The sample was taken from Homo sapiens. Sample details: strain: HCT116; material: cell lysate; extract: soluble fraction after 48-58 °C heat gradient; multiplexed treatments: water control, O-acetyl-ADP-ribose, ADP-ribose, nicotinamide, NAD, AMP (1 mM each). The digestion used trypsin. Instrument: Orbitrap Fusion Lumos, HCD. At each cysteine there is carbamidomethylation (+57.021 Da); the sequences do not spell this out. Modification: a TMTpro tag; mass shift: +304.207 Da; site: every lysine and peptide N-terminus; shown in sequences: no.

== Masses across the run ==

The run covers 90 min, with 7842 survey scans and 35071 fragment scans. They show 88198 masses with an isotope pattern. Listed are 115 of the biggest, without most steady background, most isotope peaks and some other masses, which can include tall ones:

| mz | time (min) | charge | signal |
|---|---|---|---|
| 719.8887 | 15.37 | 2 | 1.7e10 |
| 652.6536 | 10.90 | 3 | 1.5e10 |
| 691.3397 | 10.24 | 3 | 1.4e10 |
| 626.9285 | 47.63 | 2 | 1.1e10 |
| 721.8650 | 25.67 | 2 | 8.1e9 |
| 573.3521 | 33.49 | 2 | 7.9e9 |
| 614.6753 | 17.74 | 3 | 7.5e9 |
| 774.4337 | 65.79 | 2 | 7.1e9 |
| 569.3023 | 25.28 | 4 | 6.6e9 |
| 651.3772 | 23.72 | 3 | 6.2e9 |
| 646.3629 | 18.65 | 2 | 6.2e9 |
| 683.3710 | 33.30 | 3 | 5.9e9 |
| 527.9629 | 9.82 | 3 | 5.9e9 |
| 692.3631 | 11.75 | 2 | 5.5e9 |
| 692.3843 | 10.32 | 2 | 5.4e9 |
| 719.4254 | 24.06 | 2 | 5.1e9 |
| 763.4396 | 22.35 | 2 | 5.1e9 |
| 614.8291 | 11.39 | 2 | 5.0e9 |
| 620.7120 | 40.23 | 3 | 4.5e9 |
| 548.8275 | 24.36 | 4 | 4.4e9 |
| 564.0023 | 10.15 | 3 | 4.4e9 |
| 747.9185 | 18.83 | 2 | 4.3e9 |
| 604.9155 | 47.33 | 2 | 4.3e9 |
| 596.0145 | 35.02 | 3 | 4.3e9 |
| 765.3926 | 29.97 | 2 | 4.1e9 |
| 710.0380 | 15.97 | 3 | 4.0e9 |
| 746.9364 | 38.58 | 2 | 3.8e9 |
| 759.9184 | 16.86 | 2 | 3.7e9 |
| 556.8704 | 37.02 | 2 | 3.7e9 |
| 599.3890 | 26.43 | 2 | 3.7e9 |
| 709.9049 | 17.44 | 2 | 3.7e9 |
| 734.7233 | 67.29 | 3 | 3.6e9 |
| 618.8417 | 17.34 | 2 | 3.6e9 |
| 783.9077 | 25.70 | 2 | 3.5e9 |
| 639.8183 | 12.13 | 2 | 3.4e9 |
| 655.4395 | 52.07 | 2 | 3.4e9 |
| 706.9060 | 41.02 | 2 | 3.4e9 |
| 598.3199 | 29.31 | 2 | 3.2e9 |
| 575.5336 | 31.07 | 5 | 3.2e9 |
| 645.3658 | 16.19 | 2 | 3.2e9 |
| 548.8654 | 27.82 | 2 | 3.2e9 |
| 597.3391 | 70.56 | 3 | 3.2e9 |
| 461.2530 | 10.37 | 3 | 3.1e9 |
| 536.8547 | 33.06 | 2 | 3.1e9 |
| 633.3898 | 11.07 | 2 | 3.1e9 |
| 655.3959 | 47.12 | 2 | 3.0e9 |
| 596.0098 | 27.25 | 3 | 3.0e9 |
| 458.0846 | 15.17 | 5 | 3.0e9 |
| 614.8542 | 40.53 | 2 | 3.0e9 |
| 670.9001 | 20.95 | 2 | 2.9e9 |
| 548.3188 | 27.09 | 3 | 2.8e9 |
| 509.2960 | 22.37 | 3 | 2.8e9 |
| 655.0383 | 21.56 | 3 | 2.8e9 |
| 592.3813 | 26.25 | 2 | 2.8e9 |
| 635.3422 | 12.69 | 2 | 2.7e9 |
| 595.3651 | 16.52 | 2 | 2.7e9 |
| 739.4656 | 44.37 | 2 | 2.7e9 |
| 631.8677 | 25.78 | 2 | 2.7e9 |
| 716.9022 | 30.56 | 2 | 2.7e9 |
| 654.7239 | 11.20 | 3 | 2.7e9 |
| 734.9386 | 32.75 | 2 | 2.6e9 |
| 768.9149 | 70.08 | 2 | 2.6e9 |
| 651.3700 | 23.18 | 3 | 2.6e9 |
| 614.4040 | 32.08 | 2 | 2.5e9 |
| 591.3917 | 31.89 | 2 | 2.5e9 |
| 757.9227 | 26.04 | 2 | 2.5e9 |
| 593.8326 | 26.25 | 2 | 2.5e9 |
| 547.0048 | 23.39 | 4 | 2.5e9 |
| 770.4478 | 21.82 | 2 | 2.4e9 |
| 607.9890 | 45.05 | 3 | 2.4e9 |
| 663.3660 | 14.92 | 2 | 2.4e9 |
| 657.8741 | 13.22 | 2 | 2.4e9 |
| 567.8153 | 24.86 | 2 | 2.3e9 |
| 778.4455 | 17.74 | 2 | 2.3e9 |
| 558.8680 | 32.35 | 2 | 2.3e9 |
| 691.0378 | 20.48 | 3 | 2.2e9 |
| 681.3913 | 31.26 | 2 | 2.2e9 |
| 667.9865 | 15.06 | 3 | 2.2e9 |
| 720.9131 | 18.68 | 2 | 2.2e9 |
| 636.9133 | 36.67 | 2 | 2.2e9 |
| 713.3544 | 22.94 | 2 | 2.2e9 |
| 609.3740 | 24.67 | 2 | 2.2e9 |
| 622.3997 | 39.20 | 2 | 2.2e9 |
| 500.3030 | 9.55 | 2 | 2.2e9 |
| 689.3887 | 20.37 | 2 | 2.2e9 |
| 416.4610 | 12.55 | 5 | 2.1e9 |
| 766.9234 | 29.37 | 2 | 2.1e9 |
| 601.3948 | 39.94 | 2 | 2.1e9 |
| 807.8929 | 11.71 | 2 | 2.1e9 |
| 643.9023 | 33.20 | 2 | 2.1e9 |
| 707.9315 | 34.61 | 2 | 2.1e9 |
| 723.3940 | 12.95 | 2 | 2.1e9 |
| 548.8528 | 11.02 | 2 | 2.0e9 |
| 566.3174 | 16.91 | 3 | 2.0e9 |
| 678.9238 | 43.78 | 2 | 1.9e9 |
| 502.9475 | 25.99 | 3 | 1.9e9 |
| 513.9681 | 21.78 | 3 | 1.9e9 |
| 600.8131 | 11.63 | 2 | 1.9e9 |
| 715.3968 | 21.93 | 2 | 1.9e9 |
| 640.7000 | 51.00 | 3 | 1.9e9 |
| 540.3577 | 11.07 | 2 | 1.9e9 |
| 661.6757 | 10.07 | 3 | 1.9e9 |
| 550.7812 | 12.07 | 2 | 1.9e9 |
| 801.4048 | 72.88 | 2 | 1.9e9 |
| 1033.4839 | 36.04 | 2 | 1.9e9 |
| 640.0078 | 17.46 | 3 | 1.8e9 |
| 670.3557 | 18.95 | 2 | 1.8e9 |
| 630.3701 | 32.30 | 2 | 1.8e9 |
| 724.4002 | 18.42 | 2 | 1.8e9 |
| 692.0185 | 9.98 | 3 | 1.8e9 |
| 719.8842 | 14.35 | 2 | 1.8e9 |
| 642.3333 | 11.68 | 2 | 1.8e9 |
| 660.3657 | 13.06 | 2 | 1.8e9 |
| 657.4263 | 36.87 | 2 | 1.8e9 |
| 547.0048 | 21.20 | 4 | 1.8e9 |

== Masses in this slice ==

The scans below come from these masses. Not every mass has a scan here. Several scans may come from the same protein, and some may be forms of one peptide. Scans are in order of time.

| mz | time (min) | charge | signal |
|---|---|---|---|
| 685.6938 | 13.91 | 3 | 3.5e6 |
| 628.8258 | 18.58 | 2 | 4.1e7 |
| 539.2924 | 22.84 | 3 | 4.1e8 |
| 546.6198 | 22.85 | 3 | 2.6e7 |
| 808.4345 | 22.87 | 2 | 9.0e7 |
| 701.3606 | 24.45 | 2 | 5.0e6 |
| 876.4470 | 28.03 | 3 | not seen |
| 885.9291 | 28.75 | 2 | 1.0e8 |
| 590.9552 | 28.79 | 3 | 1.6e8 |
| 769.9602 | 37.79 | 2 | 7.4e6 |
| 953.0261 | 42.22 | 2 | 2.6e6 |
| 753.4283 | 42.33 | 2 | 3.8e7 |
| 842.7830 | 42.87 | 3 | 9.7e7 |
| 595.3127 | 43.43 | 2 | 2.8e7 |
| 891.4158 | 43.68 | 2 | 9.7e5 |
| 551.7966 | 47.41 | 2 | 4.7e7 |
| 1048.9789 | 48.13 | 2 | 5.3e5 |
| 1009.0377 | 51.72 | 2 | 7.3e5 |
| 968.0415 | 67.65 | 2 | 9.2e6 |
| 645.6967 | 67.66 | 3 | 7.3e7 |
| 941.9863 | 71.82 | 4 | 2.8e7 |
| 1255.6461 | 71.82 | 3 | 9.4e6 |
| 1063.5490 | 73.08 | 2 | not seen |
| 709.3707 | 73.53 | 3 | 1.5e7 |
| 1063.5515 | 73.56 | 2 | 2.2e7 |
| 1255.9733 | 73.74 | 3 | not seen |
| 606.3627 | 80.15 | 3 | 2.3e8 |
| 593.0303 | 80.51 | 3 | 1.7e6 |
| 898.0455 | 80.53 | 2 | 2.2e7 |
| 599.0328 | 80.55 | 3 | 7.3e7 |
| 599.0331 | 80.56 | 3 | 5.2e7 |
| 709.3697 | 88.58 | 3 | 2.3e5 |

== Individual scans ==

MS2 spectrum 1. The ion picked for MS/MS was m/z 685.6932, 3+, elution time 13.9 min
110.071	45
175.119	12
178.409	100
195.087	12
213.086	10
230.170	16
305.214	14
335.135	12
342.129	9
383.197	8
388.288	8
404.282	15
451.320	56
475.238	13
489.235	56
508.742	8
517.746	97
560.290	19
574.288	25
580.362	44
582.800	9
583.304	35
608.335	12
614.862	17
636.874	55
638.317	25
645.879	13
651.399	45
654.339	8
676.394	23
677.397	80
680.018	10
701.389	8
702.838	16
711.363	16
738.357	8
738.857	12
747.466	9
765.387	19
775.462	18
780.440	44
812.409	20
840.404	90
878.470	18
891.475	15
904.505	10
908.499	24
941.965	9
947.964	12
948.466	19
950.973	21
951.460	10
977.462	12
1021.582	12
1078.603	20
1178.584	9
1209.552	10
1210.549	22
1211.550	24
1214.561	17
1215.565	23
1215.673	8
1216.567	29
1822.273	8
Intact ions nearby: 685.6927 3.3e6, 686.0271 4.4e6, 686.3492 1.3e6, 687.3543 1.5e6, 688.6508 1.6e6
Explained peaks: 451.320: y1 +K, 580.362: y2 +E, 651.399: y3 +A, 780.440: y4 +E, 908.499: y5 +Q, 1021.582: y6 +L, 1078.603: y7 +G, 1215.673: y8 +H, 608.335: y8^2, 583.304: b2 +YD, 654.339: b3 +A, 711.363: b4 +G, 840.404: b5 +E, 977.462: b6 +H, 489.235: b6^2, 517.746: b7^2 +G, 574.288: b8^2 +L, 638.317: b9^2 +Q, 702.838: b10^2 +E, 738.357: b11^2 +A, 891.475: y5-NH3, 508.742: b7-H2O^2, 812.409: a5, 680.018: precursor-NH3^3, 195.087: internal HG, 110.071: imm(H), 305.214: whole tag, 738.857: b11^2 isotope
ID: YDAGEHGLQEAEK
Match probability: 0.99

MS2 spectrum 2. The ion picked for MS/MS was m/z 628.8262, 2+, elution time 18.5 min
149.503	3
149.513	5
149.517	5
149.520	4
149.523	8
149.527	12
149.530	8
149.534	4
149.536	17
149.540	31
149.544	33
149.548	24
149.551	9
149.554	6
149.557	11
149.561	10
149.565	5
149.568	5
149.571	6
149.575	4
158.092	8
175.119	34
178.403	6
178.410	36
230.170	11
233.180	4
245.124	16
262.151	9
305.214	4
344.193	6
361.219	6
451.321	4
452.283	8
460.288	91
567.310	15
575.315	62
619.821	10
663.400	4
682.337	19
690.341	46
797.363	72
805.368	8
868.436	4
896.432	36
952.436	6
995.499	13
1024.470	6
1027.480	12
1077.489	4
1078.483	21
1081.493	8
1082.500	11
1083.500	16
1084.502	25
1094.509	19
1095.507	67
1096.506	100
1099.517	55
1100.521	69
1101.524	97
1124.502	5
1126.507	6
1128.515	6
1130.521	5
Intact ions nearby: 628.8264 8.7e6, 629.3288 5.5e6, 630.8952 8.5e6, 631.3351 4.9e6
Explained peaks: 175.119: y1 +R, 262.151: y2 +S, 361.219: y3 +V, 460.288: y4 +V, 575.315: y5 +D, 690.341: y6 +D, 805.368: y7 +D, 452.283: b1 +F, 567.310: b2 +D, 682.337: b3 +D, 797.363: b4 +D, 896.432: b5 +V, 995.499: b6 +V, 158.092: y1-NH3, 245.124: y2-NH3, 344.193: y3-NH3, 868.436: a5, 619.821: precursor-H2O^2, 305.214: whole tag
ID: FDDDVVSR
Match probability: 0.99

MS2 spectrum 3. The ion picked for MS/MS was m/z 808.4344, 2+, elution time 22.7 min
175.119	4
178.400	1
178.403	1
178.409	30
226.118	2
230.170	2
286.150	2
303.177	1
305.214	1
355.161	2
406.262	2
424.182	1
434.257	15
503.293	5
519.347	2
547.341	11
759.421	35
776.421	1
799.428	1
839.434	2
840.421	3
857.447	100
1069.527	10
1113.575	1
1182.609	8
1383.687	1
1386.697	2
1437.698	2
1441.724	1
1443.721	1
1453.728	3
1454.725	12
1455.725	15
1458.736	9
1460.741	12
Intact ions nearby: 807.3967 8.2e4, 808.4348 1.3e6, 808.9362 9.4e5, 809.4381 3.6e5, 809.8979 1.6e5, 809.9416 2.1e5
Explained peaks: 175.119: y1 +R, 303.177: y2 +Q, 503.293: y4 +SI, 857.447: y7 +PQE, 1069.527: y9 +PD, 1182.609: y10 +L, 434.257: b1 +E, 547.341: b2 +L, 759.421: b4 +PD, 1113.575: b7 +PQE, 286.150: y2-NH3, 839.434: y7-H2O, 840.421: y7-NH3, 406.262: a1, 519.347: a2, 799.428: precursor-H2O^2, 226.118: internal PQ, 355.161: internal PQE, 305.214: whole tag
ID: ELPDPQESIQR
Match probability: 0.99

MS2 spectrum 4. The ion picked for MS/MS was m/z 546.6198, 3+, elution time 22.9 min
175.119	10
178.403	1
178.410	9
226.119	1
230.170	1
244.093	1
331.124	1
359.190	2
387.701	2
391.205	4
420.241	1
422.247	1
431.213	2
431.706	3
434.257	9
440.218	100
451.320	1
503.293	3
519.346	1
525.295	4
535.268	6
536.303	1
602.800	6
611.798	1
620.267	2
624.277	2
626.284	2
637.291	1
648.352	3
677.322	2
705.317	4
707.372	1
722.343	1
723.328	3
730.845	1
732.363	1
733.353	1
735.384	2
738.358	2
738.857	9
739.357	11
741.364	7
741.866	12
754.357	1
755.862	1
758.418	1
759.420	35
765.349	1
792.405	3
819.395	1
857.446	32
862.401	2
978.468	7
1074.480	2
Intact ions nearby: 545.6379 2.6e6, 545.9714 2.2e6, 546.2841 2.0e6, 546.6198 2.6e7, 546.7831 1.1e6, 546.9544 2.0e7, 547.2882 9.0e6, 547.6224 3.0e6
Explained peaks: 175.119: y1 +R, 503.293: y4 +SIQ, 440.218: y7^2 +PQE(na), 602.800: y10^2 +LPD, 434.257: b1 +E, 759.420: b4 +LPD, 637.291: y5-NH3, 765.349: y6-NH3, 862.401: y7-NH3, 431.213: y7-H2O^2, 431.706: y7-NH3^2, 1074.480: y9-NH3, 519.346: a2, 226.119: internal PQ, 705.317: internal PQE(na)SIQ
ID: ELPDPQESIQR with a sodium ion in place of a proton (+21.982 Da) (unlocalised)
Match probability: 0.40

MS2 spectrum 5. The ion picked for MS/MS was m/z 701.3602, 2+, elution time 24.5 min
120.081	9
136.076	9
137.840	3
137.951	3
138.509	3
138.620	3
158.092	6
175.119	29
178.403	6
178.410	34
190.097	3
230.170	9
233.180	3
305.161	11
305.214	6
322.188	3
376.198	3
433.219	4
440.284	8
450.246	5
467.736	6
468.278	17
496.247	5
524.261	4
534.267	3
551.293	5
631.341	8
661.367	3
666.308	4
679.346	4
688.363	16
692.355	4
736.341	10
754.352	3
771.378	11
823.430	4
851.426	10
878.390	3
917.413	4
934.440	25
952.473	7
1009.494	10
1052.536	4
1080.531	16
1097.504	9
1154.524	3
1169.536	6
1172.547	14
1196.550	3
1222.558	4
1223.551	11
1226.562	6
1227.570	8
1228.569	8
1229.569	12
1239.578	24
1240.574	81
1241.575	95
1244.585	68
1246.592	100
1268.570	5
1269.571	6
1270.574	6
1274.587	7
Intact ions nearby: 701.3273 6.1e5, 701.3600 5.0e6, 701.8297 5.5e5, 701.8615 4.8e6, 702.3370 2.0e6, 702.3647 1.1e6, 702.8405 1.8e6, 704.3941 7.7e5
Explained peaks: 175.119: y1 +R, 322.188: y2 +F, 450.246: y4 +GA, 551.293: y5 +T, 771.378: y7 +GY, 934.440: y8 +Y, 468.278: b1 +Y, 631.341: b2 +Y, 688.363: b3 +G, 851.426: b4 +Y, 952.473: b5 +T, 1009.494: b6 +G, 1080.531: b7 +A, 158.092: y1-NH3, 305.161: y2-NH3, 376.198: y3-NH3, 433.219: y4-NH3, 534.267: y5-NH3, 754.352: y7-NH3, 917.413: y8-NH3, 440.284: a1, 823.430: a4, 1052.536: a7, 692.355: precursor-H2O^2, 120.081: imm(F), 136.076: imm(Y), 305.214: whole tag
ID: YYGYTGAFR
Match probability: 0.99

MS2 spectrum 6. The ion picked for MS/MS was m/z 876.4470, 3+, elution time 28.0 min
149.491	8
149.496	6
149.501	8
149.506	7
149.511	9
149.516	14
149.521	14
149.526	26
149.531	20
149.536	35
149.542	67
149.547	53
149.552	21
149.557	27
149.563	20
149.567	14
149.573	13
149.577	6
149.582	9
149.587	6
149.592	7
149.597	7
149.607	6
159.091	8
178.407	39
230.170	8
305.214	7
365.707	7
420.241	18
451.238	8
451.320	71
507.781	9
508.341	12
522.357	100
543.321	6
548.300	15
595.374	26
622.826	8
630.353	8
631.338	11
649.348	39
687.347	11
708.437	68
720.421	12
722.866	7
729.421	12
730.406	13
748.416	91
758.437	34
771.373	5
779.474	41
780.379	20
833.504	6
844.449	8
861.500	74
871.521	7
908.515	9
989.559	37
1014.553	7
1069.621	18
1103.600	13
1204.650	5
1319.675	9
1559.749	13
Explained peaks: 451.320: y1 +K, 522.357: y2 +A, 708.437: y3 +W, 779.474: y4 +A, 908.515: y5 +E, 420.241: b1 +D, 548.300: b2 +Q, 649.348: b3 +T, 748.416: b4 +V, 861.500: b5 +I, 989.559: b6 +Q, 1103.600: b7 +N, 1204.650: b8 +T, 1319.675: b9 +D, 631.338: b3-H2O, 730.406: b4-H2O, 720.421: a4, 833.504: a5, 159.091: imm(W), 305.214: whole tag
ID: DQTVIQNTDGN(deam)NNEAWAK
Match probability: 0.35
Could also be: DQTVIQNTDGNN(deam)NEAWAK (0.30); DQTVIQNTDGNNN(deam)EAWAK (0.20); DQTVIQNTDGNNNEAWAK selected as M+1 (0.05)

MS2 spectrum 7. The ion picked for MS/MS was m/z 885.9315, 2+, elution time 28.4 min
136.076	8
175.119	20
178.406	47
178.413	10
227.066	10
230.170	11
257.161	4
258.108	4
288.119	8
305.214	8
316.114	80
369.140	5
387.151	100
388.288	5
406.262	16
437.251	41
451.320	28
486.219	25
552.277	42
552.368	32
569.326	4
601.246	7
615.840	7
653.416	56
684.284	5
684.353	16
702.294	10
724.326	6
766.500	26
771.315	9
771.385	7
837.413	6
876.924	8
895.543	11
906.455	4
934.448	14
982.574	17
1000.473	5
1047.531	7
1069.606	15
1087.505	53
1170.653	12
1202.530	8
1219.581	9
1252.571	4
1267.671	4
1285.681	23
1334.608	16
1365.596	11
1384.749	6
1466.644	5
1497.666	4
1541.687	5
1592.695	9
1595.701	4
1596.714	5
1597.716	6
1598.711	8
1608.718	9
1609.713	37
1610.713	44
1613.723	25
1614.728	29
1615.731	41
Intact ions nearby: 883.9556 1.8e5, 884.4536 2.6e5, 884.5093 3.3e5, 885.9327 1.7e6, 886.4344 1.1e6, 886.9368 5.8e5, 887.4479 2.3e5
Explained peaks: 175.119: y1 +R, 437.251: y3 +YV, 552.277: y4 +D, 724.326: y6 +GD, 837.413: y7 +L, 1000.473: y8 +Y, 1087.505: y9 +S, 1202.530: y10 +D, 1365.596: y11 +Y, 406.262: b1 +T, 569.326: b2 +Y, 684.353: b3 +D, 771.385: b4 +S, 934.448: b5 +Y, 1047.531: b6 +L, 1219.581: b8 +GD, 1334.608: b9 +D, 1497.666: b10 +Y, 257.161: y2-NH3, 906.455: a5, 876.924: precursor-H2O^2, 136.076: imm(Y), 305.214: whole tag
ID: TYDSYLGDDYVR
Match probability: 0.99

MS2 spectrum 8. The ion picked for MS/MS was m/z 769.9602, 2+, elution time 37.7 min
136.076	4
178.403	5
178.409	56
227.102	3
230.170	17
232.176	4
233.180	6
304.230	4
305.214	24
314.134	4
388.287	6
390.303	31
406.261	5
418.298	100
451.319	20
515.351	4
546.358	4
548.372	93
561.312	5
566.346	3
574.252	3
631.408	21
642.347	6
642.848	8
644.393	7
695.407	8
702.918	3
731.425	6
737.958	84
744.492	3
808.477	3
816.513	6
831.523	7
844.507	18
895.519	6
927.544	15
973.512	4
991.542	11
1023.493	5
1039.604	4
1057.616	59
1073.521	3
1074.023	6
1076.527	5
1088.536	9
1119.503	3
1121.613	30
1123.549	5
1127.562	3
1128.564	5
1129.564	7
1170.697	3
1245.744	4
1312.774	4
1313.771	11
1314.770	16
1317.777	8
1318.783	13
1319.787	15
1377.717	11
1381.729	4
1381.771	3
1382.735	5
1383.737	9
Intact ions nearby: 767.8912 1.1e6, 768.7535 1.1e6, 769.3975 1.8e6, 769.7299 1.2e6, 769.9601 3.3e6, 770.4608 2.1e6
Explained peaks: 451.319: y1 +K, 548.372: y2 +P, 695.407: y3 +M(ox), 895.519: y5 +SL, 1121.613: y7 +PE, 561.312: y7^2, 418.298: b1 +L, 515.351: b2 +P, 644.393: b3 +E, 731.425: b4 +S, 844.507: b5 +L, 991.542: b6 +M(ox), 631.408: y3-CH4SO, 744.492: y4-CH4SO, 831.523: y5-CH4SO, 1057.616: y7-CH4SO, 927.544: b6-CH4SO, 390.303: a1, 816.513: a5, 737.958: precursor-CH4SO^2, 314.134: internal PES, 574.252: internal PESLM(ox), 305.214: whole tag
ID: LPESLM(ox)PK
Match probability: 0.99

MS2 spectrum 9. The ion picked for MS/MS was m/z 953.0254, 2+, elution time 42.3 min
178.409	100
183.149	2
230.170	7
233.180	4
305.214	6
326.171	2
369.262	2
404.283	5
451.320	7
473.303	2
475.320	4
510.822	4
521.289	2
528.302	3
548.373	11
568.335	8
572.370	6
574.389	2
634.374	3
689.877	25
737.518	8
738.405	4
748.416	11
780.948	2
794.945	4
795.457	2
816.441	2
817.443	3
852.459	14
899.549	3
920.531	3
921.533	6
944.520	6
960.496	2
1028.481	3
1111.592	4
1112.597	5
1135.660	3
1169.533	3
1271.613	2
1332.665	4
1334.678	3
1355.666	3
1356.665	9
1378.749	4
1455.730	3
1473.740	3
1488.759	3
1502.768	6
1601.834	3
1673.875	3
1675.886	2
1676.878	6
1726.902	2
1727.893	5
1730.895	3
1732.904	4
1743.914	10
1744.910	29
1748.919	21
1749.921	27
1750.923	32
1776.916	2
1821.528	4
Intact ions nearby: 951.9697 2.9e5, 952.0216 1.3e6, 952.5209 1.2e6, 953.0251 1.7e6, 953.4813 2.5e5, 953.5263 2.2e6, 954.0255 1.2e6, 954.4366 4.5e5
Explained peaks: 451.320: y1 +K, 816.441: y4 +E(na)DV, 404.283: b1 +V, 475.320: b2 +A, 574.389: b3 +V, 1355.666: b10, 944.520: precursor-NH3^2, 305.214: whole tag
ID: VAVGELTDEDVK, carrying a sodium ion in place of a proton (+21.982 Da) at an undetermined site
Match probability: 0.40

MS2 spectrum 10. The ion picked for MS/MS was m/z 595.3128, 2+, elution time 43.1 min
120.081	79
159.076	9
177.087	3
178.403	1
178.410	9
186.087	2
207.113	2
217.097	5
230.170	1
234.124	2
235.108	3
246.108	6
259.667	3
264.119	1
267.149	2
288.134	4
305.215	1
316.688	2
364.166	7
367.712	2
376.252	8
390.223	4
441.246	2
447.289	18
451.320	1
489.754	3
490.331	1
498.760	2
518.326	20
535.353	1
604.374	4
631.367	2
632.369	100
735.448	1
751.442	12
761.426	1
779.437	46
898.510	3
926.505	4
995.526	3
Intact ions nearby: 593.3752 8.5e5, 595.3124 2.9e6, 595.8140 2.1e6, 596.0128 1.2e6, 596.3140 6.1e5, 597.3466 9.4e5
Explained peaks: 177.087: y2 +AS, 264.119: y3 +S, 376.252: b1 +A, 447.289: b2 +A, 518.326: b3 +A, 632.369: b4 +N, 779.437: b5 +F, 926.505: b6 +F, 159.076: y2-H2O, 246.108: y3-H2O, 761.426: b5-H2O, 995.526: b7-H2O, 490.331: a3, 604.374: a4, 751.442: a5, 898.510: a6, 186.087: internal AN, 207.113: internal FS-CO, 217.097: internal FS-H2O, 235.108: internal FS, 120.081: imm(F), 305.215: whole tag
ID: AAANFFSAS
Match probability: 0.99

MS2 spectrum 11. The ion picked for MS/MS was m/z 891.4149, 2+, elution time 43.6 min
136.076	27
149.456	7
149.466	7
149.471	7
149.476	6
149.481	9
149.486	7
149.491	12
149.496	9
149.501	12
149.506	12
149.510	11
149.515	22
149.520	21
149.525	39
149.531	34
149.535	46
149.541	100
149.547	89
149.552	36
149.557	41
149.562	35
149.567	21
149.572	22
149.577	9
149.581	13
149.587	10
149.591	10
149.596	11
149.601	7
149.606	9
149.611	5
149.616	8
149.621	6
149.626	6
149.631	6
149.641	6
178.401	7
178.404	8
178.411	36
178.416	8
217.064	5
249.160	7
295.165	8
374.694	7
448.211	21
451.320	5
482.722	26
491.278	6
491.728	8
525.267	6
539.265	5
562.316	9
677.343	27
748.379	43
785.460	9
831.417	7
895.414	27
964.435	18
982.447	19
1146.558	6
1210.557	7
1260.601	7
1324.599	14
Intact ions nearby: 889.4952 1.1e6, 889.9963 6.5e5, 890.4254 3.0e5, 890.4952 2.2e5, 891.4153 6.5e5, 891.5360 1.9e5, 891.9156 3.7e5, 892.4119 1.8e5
Explained peaks: 295.165: y2 +LY, 491.278: b2 +GE, 562.316: b3 +A, 677.343: b4 +D, 748.379: b5 +A, 895.414: b6 +M(ox), 982.447: b7 +S, 1210.557: b9 +LD, 1324.599: b11 +GG, 831.417: b6-CH4SO, 964.435: b7-H2O, 1146.558: b9-CH4SO, 1260.601: b11-CH4SO, 136.076: imm(Y)
ID: GEADAM(ox)SLDGGYLY
Match probability: 0.99

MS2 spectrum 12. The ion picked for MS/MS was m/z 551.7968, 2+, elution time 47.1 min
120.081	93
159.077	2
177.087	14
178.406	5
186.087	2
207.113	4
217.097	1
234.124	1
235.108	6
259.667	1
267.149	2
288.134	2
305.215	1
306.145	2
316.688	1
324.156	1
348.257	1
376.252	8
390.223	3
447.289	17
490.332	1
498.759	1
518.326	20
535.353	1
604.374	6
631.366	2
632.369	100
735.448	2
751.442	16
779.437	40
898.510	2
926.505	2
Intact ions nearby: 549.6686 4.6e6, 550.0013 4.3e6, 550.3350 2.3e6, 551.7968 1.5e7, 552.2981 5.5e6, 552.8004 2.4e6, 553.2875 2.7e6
Against scan 10, this peptide measures about 87.03 Da lighter. The peaks in common include scan 10's b1, b2, b3, b4, b5 and b6. Shifted by that mass: that scan's y3 to 177.087 (y2 here).
Explained peaks: 177.087: y2 +SA, 324.156: y3 +F, 376.252: b1 +A, 447.289: b2 +A, 518.326: b3 +A, 632.369: b4 +N, 779.437: b5 +F, 926.505: b6 +F, 159.077: y2-H2O, 306.145: y3-H2O, 348.257: a1, 490.332: a3, 604.374: a4, 751.442: a5, 898.510: a6, 186.087: internal AN, 207.113: internal FS-CO, 217.097: internal FS-H2O, 235.108: internal FS, 120.081: imm(F), 305.215: whole tag
ID: AAANFFSA
Match probability: 0.99

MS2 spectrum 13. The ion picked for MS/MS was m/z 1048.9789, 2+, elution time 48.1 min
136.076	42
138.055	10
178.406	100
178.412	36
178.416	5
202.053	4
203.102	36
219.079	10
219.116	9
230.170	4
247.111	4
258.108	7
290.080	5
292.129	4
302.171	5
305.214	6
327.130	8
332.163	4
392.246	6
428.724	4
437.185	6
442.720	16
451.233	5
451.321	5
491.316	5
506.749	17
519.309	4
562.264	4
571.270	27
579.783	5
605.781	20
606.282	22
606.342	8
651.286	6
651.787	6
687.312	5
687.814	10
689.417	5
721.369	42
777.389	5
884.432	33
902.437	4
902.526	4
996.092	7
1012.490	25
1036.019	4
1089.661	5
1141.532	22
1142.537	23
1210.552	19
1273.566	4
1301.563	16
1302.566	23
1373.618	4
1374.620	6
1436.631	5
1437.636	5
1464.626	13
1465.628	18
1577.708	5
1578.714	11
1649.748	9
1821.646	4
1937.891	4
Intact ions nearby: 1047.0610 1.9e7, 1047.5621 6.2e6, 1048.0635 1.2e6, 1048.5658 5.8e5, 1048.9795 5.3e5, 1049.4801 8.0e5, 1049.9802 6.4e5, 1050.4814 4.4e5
Explained peaks: 203.102: y2 +PS, 302.171: y3 +V, 392.246: b1 +S, 491.316: b2 +V, 606.342: b3 +D, 721.369: b4 +D, 884.432: b5 +Y, 1012.490: b6 +Q, 1141.532: b7 +E, 1301.563: b8 +C, 1464.626: b9 +Y, 1577.708: b10 +L, 1273.566: a8, 1436.631: a9, 332.163: internal LAM(ox), 437.185: internal CYL, 136.076: imm(Y), 305.214: whole tag, 1142.537: b7 isotope, 1302.566: b8 isotope, 1437.636: a9 isotope, 1465.628: b9 isotope
ID: SVDDYQECYLAM(ox)VPS
Match probability: 0.99

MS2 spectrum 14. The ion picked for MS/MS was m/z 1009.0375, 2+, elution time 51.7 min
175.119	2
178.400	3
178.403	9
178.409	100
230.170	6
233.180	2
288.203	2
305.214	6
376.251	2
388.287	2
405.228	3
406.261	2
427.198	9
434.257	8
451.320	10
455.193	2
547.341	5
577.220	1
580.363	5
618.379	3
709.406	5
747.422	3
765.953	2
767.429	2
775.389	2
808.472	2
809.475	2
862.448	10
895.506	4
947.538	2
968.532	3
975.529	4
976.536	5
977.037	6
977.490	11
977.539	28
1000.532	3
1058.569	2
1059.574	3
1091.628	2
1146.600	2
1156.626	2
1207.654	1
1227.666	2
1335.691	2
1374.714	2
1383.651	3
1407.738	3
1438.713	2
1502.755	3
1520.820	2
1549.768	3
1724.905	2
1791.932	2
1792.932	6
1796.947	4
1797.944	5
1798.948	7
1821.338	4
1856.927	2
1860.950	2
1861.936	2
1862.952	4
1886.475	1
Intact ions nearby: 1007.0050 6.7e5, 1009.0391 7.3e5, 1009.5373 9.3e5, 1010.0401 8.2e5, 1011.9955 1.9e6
Explained peaks: 451.320: y1 +K, 580.363: y2 +E, 709.406: y3 +E, 808.472: y4 +V, 895.506: y5 +S, 434.257: b1 +E, 547.341: b2 +L, 618.379: b3 +A, 747.422: b4 +E, 862.448: b5 +D, 975.529: b6 +I, 1091.628: y7-CH4SO, 1335.691: y9-CH4SO, 1058.569: b7-CH4SO, 1502.755: b11-CH4SO, 406.261: a1, 947.538: a6, 977.037: precursor-CH4SO^2, 1000.532: precursor-NH3^2, 305.214: whole tag, 809.475: y4 isotope, 976.536: b6 isotope, 1059.574: b7-CH4SO isotope
ID: ELAEDIM(ox)SVEEK
Match probability: 0.99

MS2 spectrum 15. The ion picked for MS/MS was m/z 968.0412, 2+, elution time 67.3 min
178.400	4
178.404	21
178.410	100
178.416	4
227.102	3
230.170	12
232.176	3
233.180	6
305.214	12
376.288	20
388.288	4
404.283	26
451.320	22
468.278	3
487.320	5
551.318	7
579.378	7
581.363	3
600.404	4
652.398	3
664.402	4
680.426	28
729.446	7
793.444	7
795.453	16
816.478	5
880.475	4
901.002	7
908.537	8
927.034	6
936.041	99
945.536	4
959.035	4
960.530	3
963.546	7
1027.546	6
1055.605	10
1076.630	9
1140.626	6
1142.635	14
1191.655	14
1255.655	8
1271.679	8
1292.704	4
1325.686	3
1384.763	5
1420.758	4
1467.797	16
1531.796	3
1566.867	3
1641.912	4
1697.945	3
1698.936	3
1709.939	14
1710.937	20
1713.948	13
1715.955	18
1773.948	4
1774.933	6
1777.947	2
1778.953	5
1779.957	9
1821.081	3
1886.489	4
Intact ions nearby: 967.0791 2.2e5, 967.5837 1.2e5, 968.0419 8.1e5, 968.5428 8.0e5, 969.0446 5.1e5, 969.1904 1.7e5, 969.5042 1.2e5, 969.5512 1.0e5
Explained peaks: 451.320: y1 +K, 579.378: y2 +Q, 680.426: y3 +T, 795.453: y4 +D, 908.537: y5 +I, 1055.605: y6 +F, 1142.635: y7 +S, 1271.679: y8 +E, 1384.763: y9 +L, 1531.796: y10 +M(ox), 404.283: b1 +V, 551.318: b2 +M(ox), 664.402: b3 +L, 793.444: b4 +E, 880.475: b5 +S, 1027.546: b6 +F, 1140.626: b7 +I, 1255.655: b8 +D, 1467.797: y10-CH4SO, 487.320: b2-CH4SO, 600.404: b3-CH4SO, 729.446: b4-CH4SO, 816.478: b5-CH4SO, 963.546: b6-CH4SO, 1076.630: b7-CH4SO, 1191.655: b8-CH4SO, 1292.704: b9-CH4SO, 1420.758: b10-CH4SO, 376.288: a1, 936.041: precursor-CH4SO^2, 959.035: precursor-H2O^2, 305.214: whole tag
ID: VM(ox)LESFIDTQK
Match probability: 0.99

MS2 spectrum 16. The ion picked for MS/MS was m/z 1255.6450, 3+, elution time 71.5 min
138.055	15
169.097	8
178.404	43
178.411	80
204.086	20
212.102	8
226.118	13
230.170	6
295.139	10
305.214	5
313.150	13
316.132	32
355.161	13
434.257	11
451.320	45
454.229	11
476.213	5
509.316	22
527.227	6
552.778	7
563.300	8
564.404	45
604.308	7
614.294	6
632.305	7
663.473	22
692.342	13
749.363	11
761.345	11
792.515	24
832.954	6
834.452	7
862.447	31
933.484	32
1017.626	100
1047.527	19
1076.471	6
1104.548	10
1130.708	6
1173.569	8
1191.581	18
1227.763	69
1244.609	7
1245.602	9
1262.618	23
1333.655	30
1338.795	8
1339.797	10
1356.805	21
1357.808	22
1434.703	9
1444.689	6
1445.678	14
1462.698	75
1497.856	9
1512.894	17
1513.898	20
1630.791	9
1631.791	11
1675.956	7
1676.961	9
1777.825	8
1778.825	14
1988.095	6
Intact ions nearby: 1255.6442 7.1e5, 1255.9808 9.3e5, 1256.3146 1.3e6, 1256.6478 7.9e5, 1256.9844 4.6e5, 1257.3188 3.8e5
Explained peaks: 451.320: y1 +K, 564.404: y2 +L, 663.473: y3 +V, 792.515: y4 +E, 1017.626: y6 +PQ, 509.316: y6^2, 1130.708: y7 +L, 1227.763: y8 +P, 1356.805: y9 +E, 1512.894: y11 +GV, 1675.956: y12 +Y, 1988.095: y15 +PNT, 434.257: b1 +E, 563.300: b2 +E, 692.342: b3 +E, 749.363: b4 +G, 862.447: b5 +L, 933.484: b6 +A, 1047.527: b7 +N, 1104.548: b8 +G, 1191.581: b9 +S, 1262.618: b10 +A, 1333.655: b11 +A, 1462.698: b12 +E, 1630.791: b14 +PA, 1777.825: b15 +M(ox), 1338.795: y9-H2O, 1173.569: b9-H2O, 1244.609: b10-H2O, 1245.602: b10-NH3, 1444.689: b12-H2O, 1445.678: b12-NH3, 834.452: a5, 1434.703: a12, 169.097: internal PA, 212.102: internal PN, 226.118: internal PQ, 295.139: internal PNT-H2O, 313.150: internal PNT, 316.132: internal PAM(ox), 355.161: internal PQE, 454.229: internal PQEV, 476.213: internal PNTY, 527.227: internal PAM(ox)PN, 632.305: internal PNTYGV, 305.214: whole tag, 1339.797: y9-H2O isotope, 1357.808: y9 isotope, 1513.898: y11 isotope, 1631.791: b14 isotope, 1676.961: y12 isotope, 1778.825: b15 isotope
ID: EEEGLANGSAAEPAM(ox)PNTYGVEPLPQEVLK
Match probability: 0.99

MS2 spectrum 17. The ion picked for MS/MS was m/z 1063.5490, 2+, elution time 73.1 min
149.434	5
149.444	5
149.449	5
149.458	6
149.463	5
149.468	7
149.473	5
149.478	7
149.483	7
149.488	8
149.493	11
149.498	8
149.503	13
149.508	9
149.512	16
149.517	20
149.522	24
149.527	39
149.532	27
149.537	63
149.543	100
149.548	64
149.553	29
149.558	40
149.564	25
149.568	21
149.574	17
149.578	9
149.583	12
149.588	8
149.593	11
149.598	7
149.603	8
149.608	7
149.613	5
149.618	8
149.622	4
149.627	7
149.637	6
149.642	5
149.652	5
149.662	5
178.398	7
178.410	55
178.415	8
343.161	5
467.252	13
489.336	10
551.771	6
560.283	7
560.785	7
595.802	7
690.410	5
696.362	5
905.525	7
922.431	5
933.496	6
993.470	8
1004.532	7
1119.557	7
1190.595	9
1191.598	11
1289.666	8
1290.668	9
Explained peaks: 489.336: b2 +AI, 690.410: b4 +SN, 933.496: b6 +NE, 1004.532: b7 +A, 1119.557: b8 +D, 1190.595: b9 +A, 1289.666: b10 +V, 1191.598: b9 isotope, 1290.668: b10 isotope
ID: AISNNEADAVTLDGGLVY
Match probability: 0.80

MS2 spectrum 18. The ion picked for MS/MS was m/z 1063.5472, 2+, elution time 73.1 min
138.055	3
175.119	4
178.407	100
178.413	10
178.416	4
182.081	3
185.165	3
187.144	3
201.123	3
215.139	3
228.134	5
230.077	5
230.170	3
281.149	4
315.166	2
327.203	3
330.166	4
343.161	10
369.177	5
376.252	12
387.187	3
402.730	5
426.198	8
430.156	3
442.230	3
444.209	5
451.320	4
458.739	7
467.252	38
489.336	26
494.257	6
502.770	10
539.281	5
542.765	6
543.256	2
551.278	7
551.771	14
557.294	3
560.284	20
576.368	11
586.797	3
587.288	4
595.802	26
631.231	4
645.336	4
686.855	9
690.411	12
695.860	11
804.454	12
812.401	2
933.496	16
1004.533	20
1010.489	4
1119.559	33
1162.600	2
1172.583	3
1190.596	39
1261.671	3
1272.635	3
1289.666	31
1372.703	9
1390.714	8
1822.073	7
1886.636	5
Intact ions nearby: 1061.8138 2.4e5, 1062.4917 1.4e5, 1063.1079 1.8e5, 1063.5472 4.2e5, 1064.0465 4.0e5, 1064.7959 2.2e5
Explained peaks: 182.081: y1 +Y, 281.149: y2 +V, 376.252: b1 +A, 489.336: b2 +I, 576.368: b3 +S, 690.411: b4 +N, 804.454: b5 +N, 933.496: b6 +E, 1004.533: b7 +A, 1119.559: b8 +D, 1190.596: b9 +A, 1289.666: b10 +V, 1390.714: b11 +T, 1172.583: b9-H2O, 1272.635: b10-NH3, 1372.703: b11-H2O, 1162.600: a9, 1261.671: a10, 228.134: internal GGL, 230.077: internal DGG, 315.166: internal ISN, 327.203: internal GGLV, 330.166: internal TLD, 343.161: internal LDGG, 387.187: internal DAVT, 430.156: internal NEAD
ID: AISNNEADAVTLDGGLVY
Match probability: 0.99

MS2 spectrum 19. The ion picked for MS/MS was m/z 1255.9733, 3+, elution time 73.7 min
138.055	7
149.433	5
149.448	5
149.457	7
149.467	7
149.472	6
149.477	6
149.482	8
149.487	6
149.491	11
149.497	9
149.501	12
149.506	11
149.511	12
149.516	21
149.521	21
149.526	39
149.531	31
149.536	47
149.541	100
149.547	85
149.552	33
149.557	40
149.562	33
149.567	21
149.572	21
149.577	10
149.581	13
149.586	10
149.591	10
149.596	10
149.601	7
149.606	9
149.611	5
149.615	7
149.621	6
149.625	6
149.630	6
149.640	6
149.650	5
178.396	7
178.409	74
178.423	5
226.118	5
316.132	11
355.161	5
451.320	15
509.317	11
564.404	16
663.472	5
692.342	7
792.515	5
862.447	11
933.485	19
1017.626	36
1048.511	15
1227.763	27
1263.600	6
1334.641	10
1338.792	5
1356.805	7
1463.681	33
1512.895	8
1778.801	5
Relative to scan 16, this peptide measures about 0.98 Da heavier. Recurring here: that scan's y2, y3, y4, y6, y6^2, y8, y9 and y11. Shifted by that mass: that scan's b7 to 1048.511, b10 to 1263.600, b11 to 1334.641, b12 to 1463.681, b15 to 1778.801.
Explained peaks: 451.320: y1 +K, 564.404: y2 +L, 663.472: y3 +V, 792.515: y4 +E, 1017.626: y6 +PQ, 509.317: y6^2, 1227.763: y8 +PL, 1356.805: y9 +E, 1512.895: y11 +GV, 692.342: b3 +EEE, 862.447: b5 +GL, 933.485: b6 +A, 1048.511: b7 +N(deam), 1263.600: b10 +GSA, 1334.641: b11 +A, 1463.681: b12 +E, 1778.801: b15 +PAM(ox), 1338.792: y9-H2O, 316.132: internal PAM(ox), 355.161: internal PQE
ID: EEEGLAN(deam)GSAAEPAM(ox)PNTYGVEPLPQEVLK
Match probability: 0.95

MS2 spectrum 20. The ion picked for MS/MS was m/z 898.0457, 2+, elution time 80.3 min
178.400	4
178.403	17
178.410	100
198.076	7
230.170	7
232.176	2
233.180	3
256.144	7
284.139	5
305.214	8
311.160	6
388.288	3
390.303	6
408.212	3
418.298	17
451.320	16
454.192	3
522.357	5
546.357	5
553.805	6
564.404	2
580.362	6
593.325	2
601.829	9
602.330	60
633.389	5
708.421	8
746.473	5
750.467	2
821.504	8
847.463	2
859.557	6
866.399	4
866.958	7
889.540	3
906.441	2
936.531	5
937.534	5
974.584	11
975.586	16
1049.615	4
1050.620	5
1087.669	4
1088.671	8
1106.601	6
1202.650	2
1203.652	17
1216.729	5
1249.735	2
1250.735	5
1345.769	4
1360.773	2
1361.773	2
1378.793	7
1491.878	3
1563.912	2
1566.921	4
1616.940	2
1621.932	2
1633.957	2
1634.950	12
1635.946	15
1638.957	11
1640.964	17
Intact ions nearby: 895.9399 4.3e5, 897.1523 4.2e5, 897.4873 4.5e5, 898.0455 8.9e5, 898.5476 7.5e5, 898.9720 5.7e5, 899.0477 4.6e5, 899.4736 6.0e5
Explained peaks: 451.320: y1 +K, 580.362: y2 +E, 708.421: y3 +Q, 821.504: y4 +I, 936.531: y5 +D, 1049.615: y6 +L, 1249.735: y8 +SL, 418.298: b1 +I, 546.357: b2 +Q, 633.389: b3 +S, 746.473: b4 +L, 859.557: b5 +L, 974.584: b6 +D, 1087.669: b7 +I, 1360.773: y9-NH3, 390.303: a1, 305.214: whole tag, 937.534: y5 isotope, 1050.620: y6 isotope, 1361.773: y9-NH3 isotope
ID: IQSLLDIQEK
Match probability: 0.99

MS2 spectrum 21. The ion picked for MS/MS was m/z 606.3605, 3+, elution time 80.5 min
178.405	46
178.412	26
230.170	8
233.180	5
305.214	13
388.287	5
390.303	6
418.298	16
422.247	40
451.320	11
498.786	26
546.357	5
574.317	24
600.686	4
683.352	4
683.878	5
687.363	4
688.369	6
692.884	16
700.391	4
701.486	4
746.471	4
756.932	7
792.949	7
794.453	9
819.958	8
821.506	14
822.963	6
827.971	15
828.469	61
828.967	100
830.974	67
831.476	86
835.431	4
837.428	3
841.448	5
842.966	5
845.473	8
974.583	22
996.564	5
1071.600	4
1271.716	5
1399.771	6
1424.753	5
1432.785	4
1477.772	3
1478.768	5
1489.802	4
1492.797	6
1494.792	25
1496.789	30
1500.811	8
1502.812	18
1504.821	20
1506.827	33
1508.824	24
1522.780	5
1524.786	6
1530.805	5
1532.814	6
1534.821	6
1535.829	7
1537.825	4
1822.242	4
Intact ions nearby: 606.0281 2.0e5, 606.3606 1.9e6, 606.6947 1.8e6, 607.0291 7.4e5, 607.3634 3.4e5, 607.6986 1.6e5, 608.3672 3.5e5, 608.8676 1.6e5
Explained peaks: 451.320: y1 +K, 821.506: y4 +IQE, 1071.600: y6 +LD(na), 1271.716: y8 +SL, 1399.771: y9 +Q, 700.391: y9^2, 418.298: b1 +I, 546.357: b2 +Q, 746.471: b4 +SL, 996.564: b6 +LD(na), 390.303: a1, 600.686: precursor-NH3^3, 305.214: whole tag
ID: IQSLLDIQEK with a sodium ion in place of a proton (+21.982 Da) (unlocalised)
Match probability: 0.40

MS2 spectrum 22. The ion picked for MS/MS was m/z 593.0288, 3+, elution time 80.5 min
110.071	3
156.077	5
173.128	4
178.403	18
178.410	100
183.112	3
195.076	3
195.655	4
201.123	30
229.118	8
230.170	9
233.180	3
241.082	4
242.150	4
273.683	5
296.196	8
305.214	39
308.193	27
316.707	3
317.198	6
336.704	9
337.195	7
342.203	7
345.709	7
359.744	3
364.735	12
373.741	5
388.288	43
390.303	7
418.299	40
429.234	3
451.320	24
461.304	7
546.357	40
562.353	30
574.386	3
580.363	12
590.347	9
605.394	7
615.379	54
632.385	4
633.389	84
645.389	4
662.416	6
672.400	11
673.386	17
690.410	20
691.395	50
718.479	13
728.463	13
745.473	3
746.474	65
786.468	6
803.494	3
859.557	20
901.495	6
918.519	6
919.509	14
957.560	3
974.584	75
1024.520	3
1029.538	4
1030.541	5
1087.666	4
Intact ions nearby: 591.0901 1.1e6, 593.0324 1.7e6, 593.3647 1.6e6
Relative to scan 20, the neutral mass is about 18.01 Da lighter. The peaks in common include scan 20's b1, b2, b3, b4, b5, b6, b7 and y1. Shifted by that mass: that scan's y2 to 562.353, y3 to 690.410, y4 to 803.494, y5 to 918.519.
Explained peaks: 451.320: y1 +K, 562.353: y2 +E(-h2o), 690.410: y3 +Q, 345.709: y3^2, 803.494: y4 +I, 918.519: y5 +D, 418.299: b1 +I, 546.357: b2 +Q, 633.389: b3 +S, 746.474: b4 +L, 859.557: b5 +L, 974.584: b6 +D, 1087.666: b7 +I, 672.400: y3-H2O, 673.386: y3-NH3, 336.704: y3-H2O^2, 337.195: y3-NH3^2, 786.468: y4-NH3, 901.495: y5-NH3, 615.379: b3-H2O, 728.463: b4-H2O, 957.560: b6-NH3, 390.303: a1, 605.394: a3, 718.479: a4, 173.128: internal SL-CO, 183.112: internal SL-H2O, 201.123: internal SL, 229.118: internal LD, 242.150: internal IQ, 342.203: internal LLD, 429.234: internal SLLD, 305.214: whole tag
ID: IQSLLDIQE(-h2o)K
Match probability: 0.60

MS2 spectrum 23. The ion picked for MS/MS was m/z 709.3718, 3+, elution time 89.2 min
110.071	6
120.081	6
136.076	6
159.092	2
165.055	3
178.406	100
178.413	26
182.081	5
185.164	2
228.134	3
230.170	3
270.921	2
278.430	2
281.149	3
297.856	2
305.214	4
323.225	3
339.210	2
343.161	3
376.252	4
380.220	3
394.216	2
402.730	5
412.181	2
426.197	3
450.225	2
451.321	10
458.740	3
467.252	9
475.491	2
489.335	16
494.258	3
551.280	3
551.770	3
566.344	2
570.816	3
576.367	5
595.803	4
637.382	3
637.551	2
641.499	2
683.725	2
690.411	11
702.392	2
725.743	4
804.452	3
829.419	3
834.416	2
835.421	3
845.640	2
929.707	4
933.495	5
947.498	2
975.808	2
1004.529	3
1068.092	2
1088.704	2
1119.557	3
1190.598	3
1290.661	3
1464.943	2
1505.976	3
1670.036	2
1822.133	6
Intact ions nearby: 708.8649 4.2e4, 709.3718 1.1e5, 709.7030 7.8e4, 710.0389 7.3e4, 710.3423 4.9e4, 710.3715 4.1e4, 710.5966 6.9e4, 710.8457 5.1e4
The same neutral mass as scan 18, in a different charge state, but 16 min later. Shared peaks include that scan's b4, b5, b6, b7, b8, b9, y1 and y2.
Explained peaks: 182.081: y1 +Y, 281.149: y2 +V, 376.252: b1 +A, 489.335: b2 +I, 576.367: b3 +S, 690.411: b4 +N, 804.452: b5 +N, 933.495: b6 +E, 1004.529: b7 +A, 1119.557: b8 +D, 1190.598: b9 +A, 136.076: imm(Y), 305.214: whole tag
ID: AISNNEADAVTLDGGLVY
Match probability: 0.99

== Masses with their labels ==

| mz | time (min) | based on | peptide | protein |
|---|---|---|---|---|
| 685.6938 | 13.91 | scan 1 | YDAGEHGLQEAEK | USP7 |
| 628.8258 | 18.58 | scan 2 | FDDDVVSR | USP7 |
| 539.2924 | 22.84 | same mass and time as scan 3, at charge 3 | ELPDPQESIQR | TF of Bos taurus, a contaminant |
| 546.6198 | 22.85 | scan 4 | ELPDPQESIQR with a sodium ion in place of a proton (+21.982 Da); the site is not settled (only a guess) | TF of Bos taurus, a contaminant, if the peptide is right |
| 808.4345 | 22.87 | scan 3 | ELPDPQESIQR | TF of Bos taurus, a contaminant |
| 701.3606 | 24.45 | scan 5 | YYGYTGAFR | TF of Bos taurus (or a close relative), a contaminant |
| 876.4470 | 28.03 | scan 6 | DQTVIQNTDGN(deam)NNEAWAK (modification uncertain) | TF of Bos taurus, a contaminant |
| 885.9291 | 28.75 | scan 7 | TYDSYLGDDYVR | TF of Bos taurus, a contaminant |
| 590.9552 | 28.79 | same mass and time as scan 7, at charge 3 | TYDSYLGDDYVR | TF of Bos taurus, a contaminant |
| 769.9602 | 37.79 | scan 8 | LPESLM(ox)PK | REPS1 |
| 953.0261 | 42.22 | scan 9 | VAVGELTDEDVK with a sodium ion in place of a proton (+21.982 Da) (unlocalised) (only a guess) | MCM2, if the peptide is right |
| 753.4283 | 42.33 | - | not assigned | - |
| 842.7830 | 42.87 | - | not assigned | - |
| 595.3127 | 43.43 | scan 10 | AAANFFSAS | TF of Bos taurus, a contaminant |
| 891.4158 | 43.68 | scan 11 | GEADAM(ox)SLDGGYLY | TF of Bos taurus, a contaminant |
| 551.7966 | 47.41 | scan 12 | AAANFFSA | TF of Bos taurus, a contaminant |
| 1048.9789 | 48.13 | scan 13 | SVDDYQECYLAM(ox)VPS | TF of Bos taurus, a contaminant |
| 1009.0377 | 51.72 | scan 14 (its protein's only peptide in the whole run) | ELAEDIM(ox)SVEEK | TTC19 (rests on one peptide) |
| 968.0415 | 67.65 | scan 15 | VM(ox)LESFIDTQK | MCM2 |
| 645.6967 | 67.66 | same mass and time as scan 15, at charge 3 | VM(ox)LESFIDTQK | MCM2 |
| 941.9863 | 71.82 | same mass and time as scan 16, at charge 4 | EEEGLANGSAAEPAM(ox)PNTYGVEPLPQEVLK | MCM2 |
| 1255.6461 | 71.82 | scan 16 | EEEGLANGSAAEPAM(ox)PNTYGVEPLPQEVLK | MCM2 |
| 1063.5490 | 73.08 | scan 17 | AISNNEADAVTLDGGLVY (uncertain) | TF of Bos taurus, a contaminant, if the peptide is right |
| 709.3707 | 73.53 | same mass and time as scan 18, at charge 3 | AISNNEADAVTLDGGLVY | TF of Bos taurus, a contaminant |
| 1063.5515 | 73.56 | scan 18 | AISNNEADAVTLDGGLVY | TF of Bos taurus, a contaminant |
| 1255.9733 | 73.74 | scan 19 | EEEGLAN(deam)GSAAEPAM(ox)PNTYGVEPLPQEVLK | MCM2 |
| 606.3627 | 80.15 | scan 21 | IQSLLDIQEK with a sodium ion in place of a proton (+21.982 Da); the site is not settled (only a guess) | USP7, if the peptide is right |
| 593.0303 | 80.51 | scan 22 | IQSLLDIQE(-h2o)K (uncertain) | USP7, if the peptide is right |
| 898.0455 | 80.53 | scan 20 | IQSLLDIQEK | USP7 |
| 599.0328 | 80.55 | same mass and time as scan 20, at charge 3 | IQSLLDIQEK | USP7 |
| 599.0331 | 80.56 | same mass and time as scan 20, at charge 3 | IQSLLDIQEK | USP7 |
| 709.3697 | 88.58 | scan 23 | AISNNEADAVTLDGGLVY | TF of Bos taurus, a contaminant |

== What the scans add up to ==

- Scans 1, 2 and 20: 3 peptides of Ubiquitin carboxyl-terminal hydrolase 7 (USP7, Q93009). These scans cover residues 379-391, 480-487 and 1024-1033 of its 1102 residues. Scans 21 and 22 may belong here too.
- Scans 3, 5, 6, 7, 10, 11, 12, 13, 18 and 23: 9 peptides of Serotransferrin (TF, Q29443, Bos taurus), a common contaminant. These scans cover residues 69-86, 156-175, 257-271, 406-419, 540-548, 561-578 and 671-682 of its 704 residues. 1 of the peptides could also come from a close relative. Scans 4 and 17 may belong here too.
- Scans 15, 16 and 19: 2 peptides of DNA replication licensing factor MCM2 (MCM2, P49736). These scans cover residues 692-721 and 797-807 of its 904 residues. Scan 9 may belong here too.